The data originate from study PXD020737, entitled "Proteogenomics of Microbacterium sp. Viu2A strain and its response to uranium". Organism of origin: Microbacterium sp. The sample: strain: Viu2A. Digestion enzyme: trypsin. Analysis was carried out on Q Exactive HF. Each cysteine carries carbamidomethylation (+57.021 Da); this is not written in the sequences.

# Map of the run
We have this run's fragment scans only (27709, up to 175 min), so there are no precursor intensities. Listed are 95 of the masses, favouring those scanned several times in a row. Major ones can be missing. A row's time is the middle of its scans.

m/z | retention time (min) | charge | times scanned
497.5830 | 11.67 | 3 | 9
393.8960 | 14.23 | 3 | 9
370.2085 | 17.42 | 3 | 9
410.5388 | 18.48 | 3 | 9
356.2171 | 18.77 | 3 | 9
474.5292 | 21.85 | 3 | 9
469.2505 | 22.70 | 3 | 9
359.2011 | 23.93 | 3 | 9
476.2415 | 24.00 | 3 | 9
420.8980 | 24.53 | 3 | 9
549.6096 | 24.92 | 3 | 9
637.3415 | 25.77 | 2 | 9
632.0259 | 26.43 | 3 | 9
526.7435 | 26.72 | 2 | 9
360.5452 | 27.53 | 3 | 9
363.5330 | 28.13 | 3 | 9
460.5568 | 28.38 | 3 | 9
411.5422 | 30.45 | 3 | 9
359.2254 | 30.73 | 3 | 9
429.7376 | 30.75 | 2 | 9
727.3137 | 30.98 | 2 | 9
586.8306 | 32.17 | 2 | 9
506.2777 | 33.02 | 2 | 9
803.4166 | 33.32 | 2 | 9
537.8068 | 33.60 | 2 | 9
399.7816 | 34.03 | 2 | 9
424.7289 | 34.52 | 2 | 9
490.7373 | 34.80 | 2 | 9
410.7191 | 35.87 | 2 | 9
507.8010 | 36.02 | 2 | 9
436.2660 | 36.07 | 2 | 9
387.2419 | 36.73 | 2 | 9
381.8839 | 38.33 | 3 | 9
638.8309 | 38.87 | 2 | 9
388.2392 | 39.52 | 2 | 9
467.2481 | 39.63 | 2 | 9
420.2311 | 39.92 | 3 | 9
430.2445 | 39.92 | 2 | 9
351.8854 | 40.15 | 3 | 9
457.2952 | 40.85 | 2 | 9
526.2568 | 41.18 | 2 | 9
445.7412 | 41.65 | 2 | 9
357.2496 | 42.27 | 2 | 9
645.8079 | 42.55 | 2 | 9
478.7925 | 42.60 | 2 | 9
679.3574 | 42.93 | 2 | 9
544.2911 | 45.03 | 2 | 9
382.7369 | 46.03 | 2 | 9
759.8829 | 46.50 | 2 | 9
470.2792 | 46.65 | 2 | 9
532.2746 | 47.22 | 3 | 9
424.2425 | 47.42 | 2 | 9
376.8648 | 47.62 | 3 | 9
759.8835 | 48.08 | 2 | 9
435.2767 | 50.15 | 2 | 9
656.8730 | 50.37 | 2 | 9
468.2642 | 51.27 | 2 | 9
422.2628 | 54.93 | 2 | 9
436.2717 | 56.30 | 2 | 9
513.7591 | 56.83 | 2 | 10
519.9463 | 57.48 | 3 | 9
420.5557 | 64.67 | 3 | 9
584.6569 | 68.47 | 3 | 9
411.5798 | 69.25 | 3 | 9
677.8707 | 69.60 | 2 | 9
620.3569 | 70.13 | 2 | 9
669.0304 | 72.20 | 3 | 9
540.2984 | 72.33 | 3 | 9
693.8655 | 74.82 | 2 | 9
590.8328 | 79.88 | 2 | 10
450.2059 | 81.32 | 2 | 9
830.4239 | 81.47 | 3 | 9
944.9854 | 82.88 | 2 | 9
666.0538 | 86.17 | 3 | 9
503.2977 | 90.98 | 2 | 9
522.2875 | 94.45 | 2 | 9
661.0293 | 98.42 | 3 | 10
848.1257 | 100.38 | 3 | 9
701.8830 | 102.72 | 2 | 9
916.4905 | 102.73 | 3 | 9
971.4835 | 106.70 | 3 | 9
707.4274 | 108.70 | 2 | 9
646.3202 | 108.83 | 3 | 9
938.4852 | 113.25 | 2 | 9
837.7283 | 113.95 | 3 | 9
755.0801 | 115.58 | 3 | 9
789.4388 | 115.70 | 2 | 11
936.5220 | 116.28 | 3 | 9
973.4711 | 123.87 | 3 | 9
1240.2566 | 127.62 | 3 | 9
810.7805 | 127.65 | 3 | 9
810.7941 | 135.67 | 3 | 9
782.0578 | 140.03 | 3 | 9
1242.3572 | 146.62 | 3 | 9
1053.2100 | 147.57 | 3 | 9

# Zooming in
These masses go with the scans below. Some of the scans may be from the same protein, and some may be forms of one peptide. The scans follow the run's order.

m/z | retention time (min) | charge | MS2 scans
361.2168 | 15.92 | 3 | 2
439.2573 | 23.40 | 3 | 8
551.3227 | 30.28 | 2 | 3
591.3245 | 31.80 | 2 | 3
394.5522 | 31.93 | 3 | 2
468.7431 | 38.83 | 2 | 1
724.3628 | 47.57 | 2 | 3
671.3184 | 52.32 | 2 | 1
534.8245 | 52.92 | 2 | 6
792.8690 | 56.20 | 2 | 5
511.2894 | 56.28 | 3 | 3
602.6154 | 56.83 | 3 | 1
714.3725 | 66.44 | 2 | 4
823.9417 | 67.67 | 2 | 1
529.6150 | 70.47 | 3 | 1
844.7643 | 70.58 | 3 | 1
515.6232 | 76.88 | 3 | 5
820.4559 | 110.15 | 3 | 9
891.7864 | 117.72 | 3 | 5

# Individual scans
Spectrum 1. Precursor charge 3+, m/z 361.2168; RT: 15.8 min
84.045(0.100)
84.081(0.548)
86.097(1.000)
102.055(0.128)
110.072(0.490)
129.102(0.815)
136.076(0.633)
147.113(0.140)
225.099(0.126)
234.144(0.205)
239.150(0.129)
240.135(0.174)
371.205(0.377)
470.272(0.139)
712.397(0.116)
Peak assignments: E-H2O immonium = 84.045, K-NH3 immonium = 84.081, L/I immonium = 86.097, E immonium = 102.055, H immonium = 110.072, y1-H2O = 129.102, y1 = 147.113, internal-HS = 225.099, y2 = 234.144, b2-H2O = 239.150, b2-NH3 = 240.135, y3 = 371.205, y4 = 470.272, y6 = 712.397
Ranked matches:
1. QKILEVHSK, almost certain, 99%
From: ATP-dependent zinc metalloprotease FtsH (ftsH, A0AAD3ZYA3, Microbacterium maritypicum)

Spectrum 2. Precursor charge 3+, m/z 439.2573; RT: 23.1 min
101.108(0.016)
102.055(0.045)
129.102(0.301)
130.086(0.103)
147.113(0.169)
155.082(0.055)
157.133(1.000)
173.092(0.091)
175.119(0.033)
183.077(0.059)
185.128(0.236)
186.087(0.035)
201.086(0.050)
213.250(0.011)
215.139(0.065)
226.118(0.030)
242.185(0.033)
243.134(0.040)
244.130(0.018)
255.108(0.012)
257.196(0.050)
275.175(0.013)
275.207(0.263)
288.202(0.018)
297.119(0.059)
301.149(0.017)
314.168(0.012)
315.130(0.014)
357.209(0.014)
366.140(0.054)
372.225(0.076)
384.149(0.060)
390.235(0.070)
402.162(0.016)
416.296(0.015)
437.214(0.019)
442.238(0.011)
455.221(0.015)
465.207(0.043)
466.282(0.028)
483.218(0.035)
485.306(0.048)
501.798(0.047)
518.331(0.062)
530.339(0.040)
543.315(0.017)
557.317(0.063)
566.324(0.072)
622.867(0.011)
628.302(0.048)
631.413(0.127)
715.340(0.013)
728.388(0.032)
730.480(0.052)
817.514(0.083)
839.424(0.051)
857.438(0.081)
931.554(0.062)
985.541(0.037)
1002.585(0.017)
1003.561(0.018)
Peak assignments: K immonium = 101.108, E immonium = 102.055, y1-H2O = 129.102, y1-NH3 = 130.086, y1 = 147.113, a2 = 157.133, internal-EA-CO = 173.092, internal-EA-H2O = 183.077, b2 = 185.128, internal-AN = 186.087, internal-EA = 201.086, internal-LE-CO = 215.139, internal-LK = 242.185, internal-LE = 243.134, internal-KD = 244.130, y2-H2O = 257.196, y2 = 275.207, internal-EAN-H2O = 297.119, internal-NSV = 301.149, b3 = 314.168, internal-EAN = 315.130, y3-H2O = 372.225, y3 = 390.235, internal-EANS = 402.162, y8^2 = 466.282, internal-LKDK = 485.306, y9^2 = 501.798, y4 = 518.331, y10-H2O^2 = 557.317, y10^2 = 566.324, y11^2 = 622.867, y5 = 631.413, y6 = 730.480, y7 = 817.514, y8 = 931.554, y9 = 1002.585
Ranked matches:
1. ALEANSVLKDKK, almost certain, 99%
From: Iron-siderophore ABC transporter substrate-binding protein (PWF71_01890, A0AAJ6APB2, Microbacterium maritypicum)
Looks chimeric with: GRLDADSANKLR, charge 3, m/z 439.24; its peaks: y1 = 175.119, y2 = 288.202, y3 = 416.296, b4 = 442.238, y4 = 530.339, b6 = 628.302, b7 = 715.340

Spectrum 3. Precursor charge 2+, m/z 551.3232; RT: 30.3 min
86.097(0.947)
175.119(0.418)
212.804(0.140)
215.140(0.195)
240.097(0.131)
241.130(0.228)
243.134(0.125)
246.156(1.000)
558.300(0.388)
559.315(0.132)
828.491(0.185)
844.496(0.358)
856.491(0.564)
Peak assignments: L/I immonium = 86.097, y1 = 175.119, internal-TI = 215.140, b2-NH3 = 241.130, y2 = 246.156, y5 = 559.315, a8 = 828.491, y8 = 844.496, b8 = 856.491
Ranked matches:
1. TRATILAEAR, highly likely, 90%
From: TetR/AcrR family transcriptional regulator (PWF71_01855, A0AAJ5VBY1, Microbacterium maritypicum)

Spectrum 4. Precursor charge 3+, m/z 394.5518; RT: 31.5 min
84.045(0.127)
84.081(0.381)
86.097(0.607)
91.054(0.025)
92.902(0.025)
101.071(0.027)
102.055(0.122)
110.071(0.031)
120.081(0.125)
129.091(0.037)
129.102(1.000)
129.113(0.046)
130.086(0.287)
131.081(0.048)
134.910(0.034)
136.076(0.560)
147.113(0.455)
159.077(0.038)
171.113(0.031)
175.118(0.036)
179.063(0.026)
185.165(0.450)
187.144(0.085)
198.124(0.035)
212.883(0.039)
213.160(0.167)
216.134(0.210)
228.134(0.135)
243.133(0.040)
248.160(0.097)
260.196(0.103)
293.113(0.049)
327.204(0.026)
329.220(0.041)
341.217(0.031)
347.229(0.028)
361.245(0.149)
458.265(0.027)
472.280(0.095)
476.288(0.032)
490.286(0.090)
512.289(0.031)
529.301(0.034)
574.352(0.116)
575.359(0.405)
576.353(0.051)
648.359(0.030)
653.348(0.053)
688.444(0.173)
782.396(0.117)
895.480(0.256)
Peak assignments: E-H2O immonium = 84.045, K-NH3 immonium = 84.081, L/I immonium = 86.097, E immonium = 102.055, y1-H2O = 129.102, y1-NH3 = 130.086, a2 = 131.081, Y immonium = 136.076, y1 = 147.113, b2 = 159.077, internal-SK-H2O = 198.124, internal-SK = 216.134, internal-LE = 243.133, y2 = 260.196, internal-EY = 293.113, internal-SKL = 329.220, y3 = 361.245, y4-H2O = 472.280, y4 = 490.286, y8^2 = 512.289, b5 = 529.301, y5 = 653.348, y6 = 782.396, y7 = 895.480
Ranked matches:
1. ASKLEYETIK, almost certain, 99%
From: AAA domain-containing protein (F6W70_00990, A0AAD3ZYJ2, Microbacterium maritypicum)

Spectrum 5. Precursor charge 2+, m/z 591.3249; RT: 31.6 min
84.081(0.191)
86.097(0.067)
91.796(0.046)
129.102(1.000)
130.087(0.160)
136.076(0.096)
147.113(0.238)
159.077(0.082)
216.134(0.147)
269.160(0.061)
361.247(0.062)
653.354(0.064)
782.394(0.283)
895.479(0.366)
Same neutral mass as scan 4, at another charge and at about the same time. The peaks in common include that scan's b2, y1, y3, y5, y6 and y7.
Peak assignments: K-NH3 immonium = 84.081, L/I immonium = 86.097, y1-H2O = 129.102, y1-NH3 = 130.087, Y immonium = 136.076, y1 = 147.113, b2 = 159.077, internal-SK = 216.134, b3-H2O = 269.160, y3 = 361.247, y5 = 653.354, y6 = 782.394, y7 = 895.479
Ranked matches:
1. ASKLEYETIK, almost certain, 99%
From: AAA domain-containing protein (F6W70_00990, A0AAD3ZYJ2, Microbacterium maritypicum)

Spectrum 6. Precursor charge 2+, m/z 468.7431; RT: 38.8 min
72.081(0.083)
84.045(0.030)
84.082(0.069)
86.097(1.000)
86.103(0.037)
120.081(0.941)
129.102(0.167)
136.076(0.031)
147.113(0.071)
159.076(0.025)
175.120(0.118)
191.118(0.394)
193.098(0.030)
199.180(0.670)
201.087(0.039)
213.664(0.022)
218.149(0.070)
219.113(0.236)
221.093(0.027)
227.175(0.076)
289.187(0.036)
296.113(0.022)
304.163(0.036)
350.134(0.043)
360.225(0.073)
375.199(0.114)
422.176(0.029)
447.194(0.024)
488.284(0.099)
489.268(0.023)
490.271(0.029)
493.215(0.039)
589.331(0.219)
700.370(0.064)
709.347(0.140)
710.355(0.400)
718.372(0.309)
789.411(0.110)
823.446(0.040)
Peak assignments: E-H2O immonium = 84.045, L/I immonium = 86.097, F immonium = 120.081, y1 = 175.120, a2 = 191.118, internal-AE = 201.087, b2 = 219.113, y2 = 304.163, y3 = 375.199, y4 = 488.284, y5 = 589.331, y6-H2O = 700.370, y6 = 718.372, y7 = 789.411
Ranked matches:
1. FAETLAER, almost certain, 99%
From: Polyprenyl synthetase family protein (F6W70_02825, A0AAD3X3J1, Microbacterium maritypicum)

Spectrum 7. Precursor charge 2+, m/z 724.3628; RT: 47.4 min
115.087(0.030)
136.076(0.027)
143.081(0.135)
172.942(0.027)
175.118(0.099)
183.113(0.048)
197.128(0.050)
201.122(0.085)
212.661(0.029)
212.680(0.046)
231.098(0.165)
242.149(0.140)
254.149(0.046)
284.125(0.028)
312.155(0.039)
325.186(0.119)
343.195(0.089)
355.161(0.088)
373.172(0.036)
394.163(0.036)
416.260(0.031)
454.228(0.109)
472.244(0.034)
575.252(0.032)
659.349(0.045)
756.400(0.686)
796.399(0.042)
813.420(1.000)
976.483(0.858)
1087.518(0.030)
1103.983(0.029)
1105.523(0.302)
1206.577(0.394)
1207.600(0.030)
Peak assignments: a2 = 115.087, Y immonium = 136.076, b2 = 143.081, y1 = 175.118, internal-VT-H2O = 183.113, internal-VT = 201.122, internal-TE = 231.098, b3 = 242.149, b4-H2O = 325.186, b4 = 343.195, internal-TEY = 394.163, y3 = 416.260, b5-H2O = 454.228, b5 = 472.244, y6 = 659.349, y7 = 756.400, y8-NH3 = 796.399, y8 = 813.420, y9 = 976.483, y10-H2O = 1087.518, y10 = 1105.523, y11 = 1206.577
Ranked matches:
1. AAVTEYGPGGEQLR, almost certain, 99%
From: TetR/AcrR family transcriptional regulator (PWF71_01855, A0AAJ5VBY1, Microbacterium maritypicum)

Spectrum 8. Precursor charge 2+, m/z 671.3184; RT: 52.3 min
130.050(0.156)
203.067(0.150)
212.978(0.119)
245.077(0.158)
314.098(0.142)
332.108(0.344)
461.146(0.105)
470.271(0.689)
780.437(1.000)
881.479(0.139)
Peak assignments: b1 = 130.050, internal-SD = 203.067, internal-DE = 245.077, b3-H2O = 314.098, b3 = 332.108, b4 = 461.146, y4 = 470.271, y7 = 780.437, y8 = 881.479
Ranked matches:
1. [Acetyl]-SSDETPNVPTPR, highly likely, 90%
From: Thioredoxin-like fold domain-containing protein (MLI01_05460, A0A4Y4B1L0, Microbacterium maritypicum)

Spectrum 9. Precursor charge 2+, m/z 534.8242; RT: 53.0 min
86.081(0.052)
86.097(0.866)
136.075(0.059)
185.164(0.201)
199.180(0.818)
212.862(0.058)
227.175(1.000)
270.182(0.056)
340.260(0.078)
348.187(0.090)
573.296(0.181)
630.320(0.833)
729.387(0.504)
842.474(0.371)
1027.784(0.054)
Peak assignments: L/I immonium = 86.097, a2 = 199.180, b2 = 227.175, internal-IVG = 270.182, b3 = 340.260, y4 = 348.187, y6 = 573.296, y7 = 630.320, y8 = 729.387, y9 = 842.474
Ranked matches:
1. LLIVGPQGSGK, almost certain, 99%
From: Adenylate kinase (adk, A0A4Y4B4T9, Microbacterium maritypicum)

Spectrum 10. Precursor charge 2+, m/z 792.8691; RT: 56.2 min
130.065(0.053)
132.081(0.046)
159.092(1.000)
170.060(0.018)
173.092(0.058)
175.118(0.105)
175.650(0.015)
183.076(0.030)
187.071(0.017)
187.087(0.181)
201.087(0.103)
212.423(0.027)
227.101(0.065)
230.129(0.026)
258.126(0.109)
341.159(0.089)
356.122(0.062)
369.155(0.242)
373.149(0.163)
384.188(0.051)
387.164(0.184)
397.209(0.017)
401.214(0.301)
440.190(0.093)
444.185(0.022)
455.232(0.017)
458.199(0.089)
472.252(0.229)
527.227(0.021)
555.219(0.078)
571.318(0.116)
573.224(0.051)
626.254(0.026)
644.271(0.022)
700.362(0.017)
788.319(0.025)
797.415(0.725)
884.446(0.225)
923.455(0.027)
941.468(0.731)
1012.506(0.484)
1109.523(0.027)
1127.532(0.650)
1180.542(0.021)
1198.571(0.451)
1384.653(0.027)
Peak assignments: W immonium = 159.092, a2 = 173.092, y1 = 175.118, b2-H2O = 183.076, internal-AD = 187.071, b2 = 201.087, internal-PE = 227.101, b3-H2O = 369.155, internal-WAD = 373.149, y3-NH3 = 384.188, b3 = 387.164, internal-PEVA = 397.209, y3 = 401.214, b4-H2O = 440.190, internal-AWAD = 444.185, b4 = 458.199, y4 = 472.252, b5-H2O = 555.219, y5 = 571.318, b5 = 573.224, b6-H2O = 626.254, b6 = 644.271, y6 = 700.362, b8 = 788.319, y7 = 797.415, y8 = 884.446, y9-H2O = 923.455, y9 = 941.468, y10 = 1012.506, y11-H2O = 1109.523, y11 = 1127.532, y12 = 1198.571, y13 = 1384.653
Ranked matches:
1. EAWADAGSPEVAPER, almost certain, 99%
From: 3-oxoacyl-[acyl-carrier-protein] synthase 2 (F6W70_09200, A0A4Y4B8S5, Microbacterium maritypicum)

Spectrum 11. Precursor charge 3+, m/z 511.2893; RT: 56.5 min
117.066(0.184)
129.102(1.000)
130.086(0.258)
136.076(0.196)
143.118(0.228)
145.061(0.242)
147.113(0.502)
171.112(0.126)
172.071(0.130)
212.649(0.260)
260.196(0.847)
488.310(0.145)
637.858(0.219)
Peak assignments: a2 = 117.066, y1-H2O = 129.102, y1-NH3 = 130.086, internal-GL-CO = 143.118, b2 = 145.061, y1 = 147.113, internal-GL = 171.112, internal-NG = 172.071, y2 = 260.196, y4 = 488.310, y11^2 = 637.858
Ranked matches:
1. SGLNGMKDKLVELK, highly likely, 90%
From: PspA/IM30 family protein (F6W70_06225, A0AAD3X4A0, Microbacterium maritypicum)

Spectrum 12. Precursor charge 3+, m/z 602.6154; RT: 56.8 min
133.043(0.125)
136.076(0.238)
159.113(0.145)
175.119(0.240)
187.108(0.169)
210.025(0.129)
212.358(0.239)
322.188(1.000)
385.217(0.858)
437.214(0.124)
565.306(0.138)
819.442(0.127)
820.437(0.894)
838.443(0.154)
Peak assignments: C(cam) immonium = 133.043, Y immonium = 136.076, a2 = 159.113, y1 = 175.119, b2 = 187.108, y2 = 322.188, y3 = 437.214, y4 = 565.306
Ranked matches:
1. VSSCQSGYVCIKDFR, highly likely, 90%
From: Hemagglutinin (PWF71_10790, A0AAJ5SJY6, Microbacterium maritypicum)

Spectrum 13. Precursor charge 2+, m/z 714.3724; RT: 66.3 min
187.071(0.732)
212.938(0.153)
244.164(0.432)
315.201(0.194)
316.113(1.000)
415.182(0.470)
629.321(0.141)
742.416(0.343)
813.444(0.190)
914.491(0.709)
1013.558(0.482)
Peak assignments: b2 = 187.071, y2 = 244.164, y3 = 315.201, b3 = 316.113, b4 = 415.182, y6 = 629.321, y7 = 742.416, y8 = 813.444, y9 = 914.491, y10 = 1013.558
Ranked matches:
1. ADEVVTAINEAAPK, almost certain, 99%
From: ATP-dependent zinc metalloprotease FtsH (ftsH, A0AAD3ZYA3, Microbacterium maritypicum)

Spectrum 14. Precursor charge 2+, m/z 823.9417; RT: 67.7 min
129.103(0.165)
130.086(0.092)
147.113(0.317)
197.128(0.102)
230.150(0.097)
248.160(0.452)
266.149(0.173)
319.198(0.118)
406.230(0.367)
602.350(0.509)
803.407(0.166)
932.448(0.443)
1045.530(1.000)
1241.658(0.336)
Peak assignments: y1-H2O = 129.103, y1-NH3 = 130.086, y1 = 147.113, internal-PV = 197.128, y2-H2O = 230.150, y2 = 248.160, y3 = 319.198, y4 = 406.230, y6 = 602.350, b7 = 803.407, b8 = 932.448, b9 = 1045.530, b11 = 1241.658
Ranked matches:
1. VFGDRIDEIPVSATK, almost certain, 99%
From: 3-oxoacyl-[acyl-carrier-protein] synthase 2 (F6W70_09200, A0A4Y4B8S5, Microbacterium maritypicum)

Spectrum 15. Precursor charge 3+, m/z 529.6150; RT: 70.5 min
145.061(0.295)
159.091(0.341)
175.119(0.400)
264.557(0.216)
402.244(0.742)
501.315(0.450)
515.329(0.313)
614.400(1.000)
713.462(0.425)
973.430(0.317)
Peak assignments: W immonium = 159.091, y1 = 175.119, y3 = 402.244, y4 = 501.315, y5 = 614.400, b8 = 973.430
Ranked matches:
1. LDERSDAWLVVQR, highly likely, 90%
From: Methyltransferase (PWF71_09510, A0AAJ5SL38, Microbacterium maritypicum)

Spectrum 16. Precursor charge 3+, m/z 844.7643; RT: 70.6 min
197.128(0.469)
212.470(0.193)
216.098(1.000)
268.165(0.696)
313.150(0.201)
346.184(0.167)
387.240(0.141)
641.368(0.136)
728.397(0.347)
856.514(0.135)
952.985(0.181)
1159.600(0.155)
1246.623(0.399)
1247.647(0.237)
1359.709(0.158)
Peak assignments: internal-PV = 197.128, b2 = 216.098, internal-PVA = 268.165, b3 = 313.150, y3 = 346.184, y6 = 641.368, y7 = 728.397, y8 = 856.514, y11 = 1159.600, y12 = 1246.623, y13 = 1359.709
Ranked matches:
1. TNPVAFGEASQALSTSDKSPVVNGR, highly likely, 90%
From: Nucleotidyltransferase (NMQ05_03180, A0ACD4B7N9, Microbacterium maritypicum)

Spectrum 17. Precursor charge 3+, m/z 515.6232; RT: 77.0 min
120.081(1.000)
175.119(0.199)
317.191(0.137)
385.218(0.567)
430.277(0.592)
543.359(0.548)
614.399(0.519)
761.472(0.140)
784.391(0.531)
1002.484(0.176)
Peak assignments: F immonium = 120.081, y1 = 175.119, y3 = 317.191, b3 = 385.218, y4 = 430.277, y5 = 543.359, y6 = 614.399, y7 = 761.472, b7 = 784.391, b9 = 1002.484
Ranked matches:
1. RLDPSSQFALIAAR, almost certain, 99%
From: 3-oxoacyl-[acyl-carrier-protein] synthase 2 (F6W70_09200, A0A4Y4B8S5, Microbacterium maritypicum)

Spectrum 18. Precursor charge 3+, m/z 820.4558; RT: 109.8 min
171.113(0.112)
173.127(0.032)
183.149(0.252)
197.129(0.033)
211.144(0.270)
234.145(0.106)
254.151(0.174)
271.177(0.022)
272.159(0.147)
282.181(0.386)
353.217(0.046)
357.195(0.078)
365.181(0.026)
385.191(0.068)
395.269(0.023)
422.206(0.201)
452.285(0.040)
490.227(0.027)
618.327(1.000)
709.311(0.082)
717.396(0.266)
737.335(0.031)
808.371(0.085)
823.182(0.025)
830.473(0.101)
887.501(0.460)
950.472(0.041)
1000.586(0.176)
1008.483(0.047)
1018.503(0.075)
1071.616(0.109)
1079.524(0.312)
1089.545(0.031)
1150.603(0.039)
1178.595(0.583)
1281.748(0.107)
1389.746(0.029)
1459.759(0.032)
Peak assignments: b2 = 171.113, internal-PL-CO = 183.149, internal-VP = 197.129, internal-PL = 211.144, y2 = 234.145, b3-H2O = 254.151, b3 = 272.159, internal-PLA = 282.181, b4-H2O = 353.217, internal-VAW = 357.195, y3 = 365.181, internal-PVGM = 385.191, y4 = 422.206, internal-PLALG = 452.285, y6 = 618.327, y7 = 717.396, y8 = 830.473, y9 = 887.501, b9 = 950.472, y10 = 1000.586, y11 = 1071.616, b10 = 1079.524, a11 = 1150.603, b11 = 1178.595, y13 = 1281.748, b14 = 1459.759
Ranked matches:
1. VATVAWANHEVPLALGIVPVGMSK, almost certain, 99%
From: Iron-siderophore ABC transporter substrate-binding protein (PWF71_01890, A0AAJ6APB2, Microbacterium maritypicum)

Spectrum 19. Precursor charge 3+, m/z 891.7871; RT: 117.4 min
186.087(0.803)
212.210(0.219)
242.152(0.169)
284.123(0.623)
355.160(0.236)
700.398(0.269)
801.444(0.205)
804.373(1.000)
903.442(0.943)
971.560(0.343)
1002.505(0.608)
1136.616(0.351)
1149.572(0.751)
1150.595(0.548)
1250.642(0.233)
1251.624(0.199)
Peak assignments: b2 = 186.087, y6 = 804.373, y7 = 903.442, y8 = 1002.505, y9 = 1149.572, y10 = 1250.642
Ranked matches:
1. GQLQVAANEGLDNLTFVVNCNLQR, highly likely, 90%
From: Pyruvate dehydrogenase (Acetyl-transferring), homodimeric type (aceE, A0ACD4BAR4, Microbacterium maritypicum)

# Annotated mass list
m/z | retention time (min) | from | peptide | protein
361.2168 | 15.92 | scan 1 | QKILEVHSK | ftsH
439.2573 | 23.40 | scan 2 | ALEANSVLKDKK | Iron-siderophore ABC transporter substrate-binding protein (A0AAJ6APB2)
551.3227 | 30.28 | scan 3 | TRATILAEAR | TetR/AcrR family transcriptional regulator (A0AAJ5VBY1)
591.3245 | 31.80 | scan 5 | ASKLEYETIK | AAA domain-containing protein (A0AAD3ZYJ2)
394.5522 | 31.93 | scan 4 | ASKLEYETIK | AAA domain-containing protein (A0AAD3ZYJ2)
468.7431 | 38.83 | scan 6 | FAETLAER | Polyprenyl synthetase family protein (A0AAD3X3J1)
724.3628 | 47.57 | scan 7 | AAVTEYGPGGEQLR | TetR/AcrR family transcriptional regulator (A0AAJ5VBY1)
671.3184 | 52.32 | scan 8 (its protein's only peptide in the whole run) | [Acetyl]-SSDETPNVPTPR | Thioredoxin-like fold domain-containing protein (A0A4Y4B1L0) (rests on one peptide)
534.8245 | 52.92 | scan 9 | LLIVGPQGSGK | adk
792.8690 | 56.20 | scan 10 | EAWADAGSPEVAPER | 3-oxoacyl-[acyl-carrier-protein] synthase 2 (A0A4Y4B8S5)
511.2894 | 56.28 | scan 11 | SGLNGMKDKLVELK | PspA/IM30 family protein (A0AAD3X4A0)
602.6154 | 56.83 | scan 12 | VSSCQSGYVCIKDFR | Hemagglutinin (A0AAJ5SJY6)
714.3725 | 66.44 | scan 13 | ADEVVTAINEAAPK | ftsH
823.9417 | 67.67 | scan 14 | VFGDRIDEIPVSATK | 3-oxoacyl-[acyl-carrier-protein] synthase 2 (A0A4Y4B8S5)
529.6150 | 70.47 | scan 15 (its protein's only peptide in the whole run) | LDERSDAWLVVQR | Methyltransferase (A0AAJ5SL38) (rests on one peptide)
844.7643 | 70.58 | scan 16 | TNPVAFGEASQALSTSDKSPVVNGR | Nucleotidyltransferase (A0ACD4B7N9)
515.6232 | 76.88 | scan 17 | RLDPSSQFALIAAR | 3-oxoacyl-[acyl-carrier-protein] synthase 2 (A0A4Y4B8S5)
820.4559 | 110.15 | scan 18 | VATVAWANHEVPLALGIVPVGMSK | Iron-siderophore ABC transporter substrate-binding protein (A0AAJ6APB2)
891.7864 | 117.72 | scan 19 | GQLQVAANEGLDNLTFVVNCNLQR | aceE

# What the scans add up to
- Scans 1 and 13: 2 peptides of ATP-dependent zinc metalloprotease FtsH (ftsH, A0AAD3ZYA3, Microbacterium maritypicum). These scans cover residues 86-99 and 340-348 of its 666 residues.
- Scans 2 and 18: 2 peptides of Iron-siderophore ABC transporter substrate-binding protein (PWF71_01890, A0AAJ6APB2, Microbacterium maritypicum). These scans cover residues 63-86 and 199-210 of its 341 residues.
- Scans 3 and 7: 2 peptides of TetR/AcrR family transcriptional regulator (PWF71_01855, A0AAJ5VBY1, Microbacterium maritypicum). These scans cover residues 3-12 and 105-118 of its 193 residues.
- Scans 10, 14 and 17: 3 peptides of 3-oxoacyl-[acyl-carrier-protein] synthase 2 (F6W70_09200, A0A4Y4B8S5, Microbacterium maritypicum). These scans cover residues 70-98 and 320-334 of its 412 residues.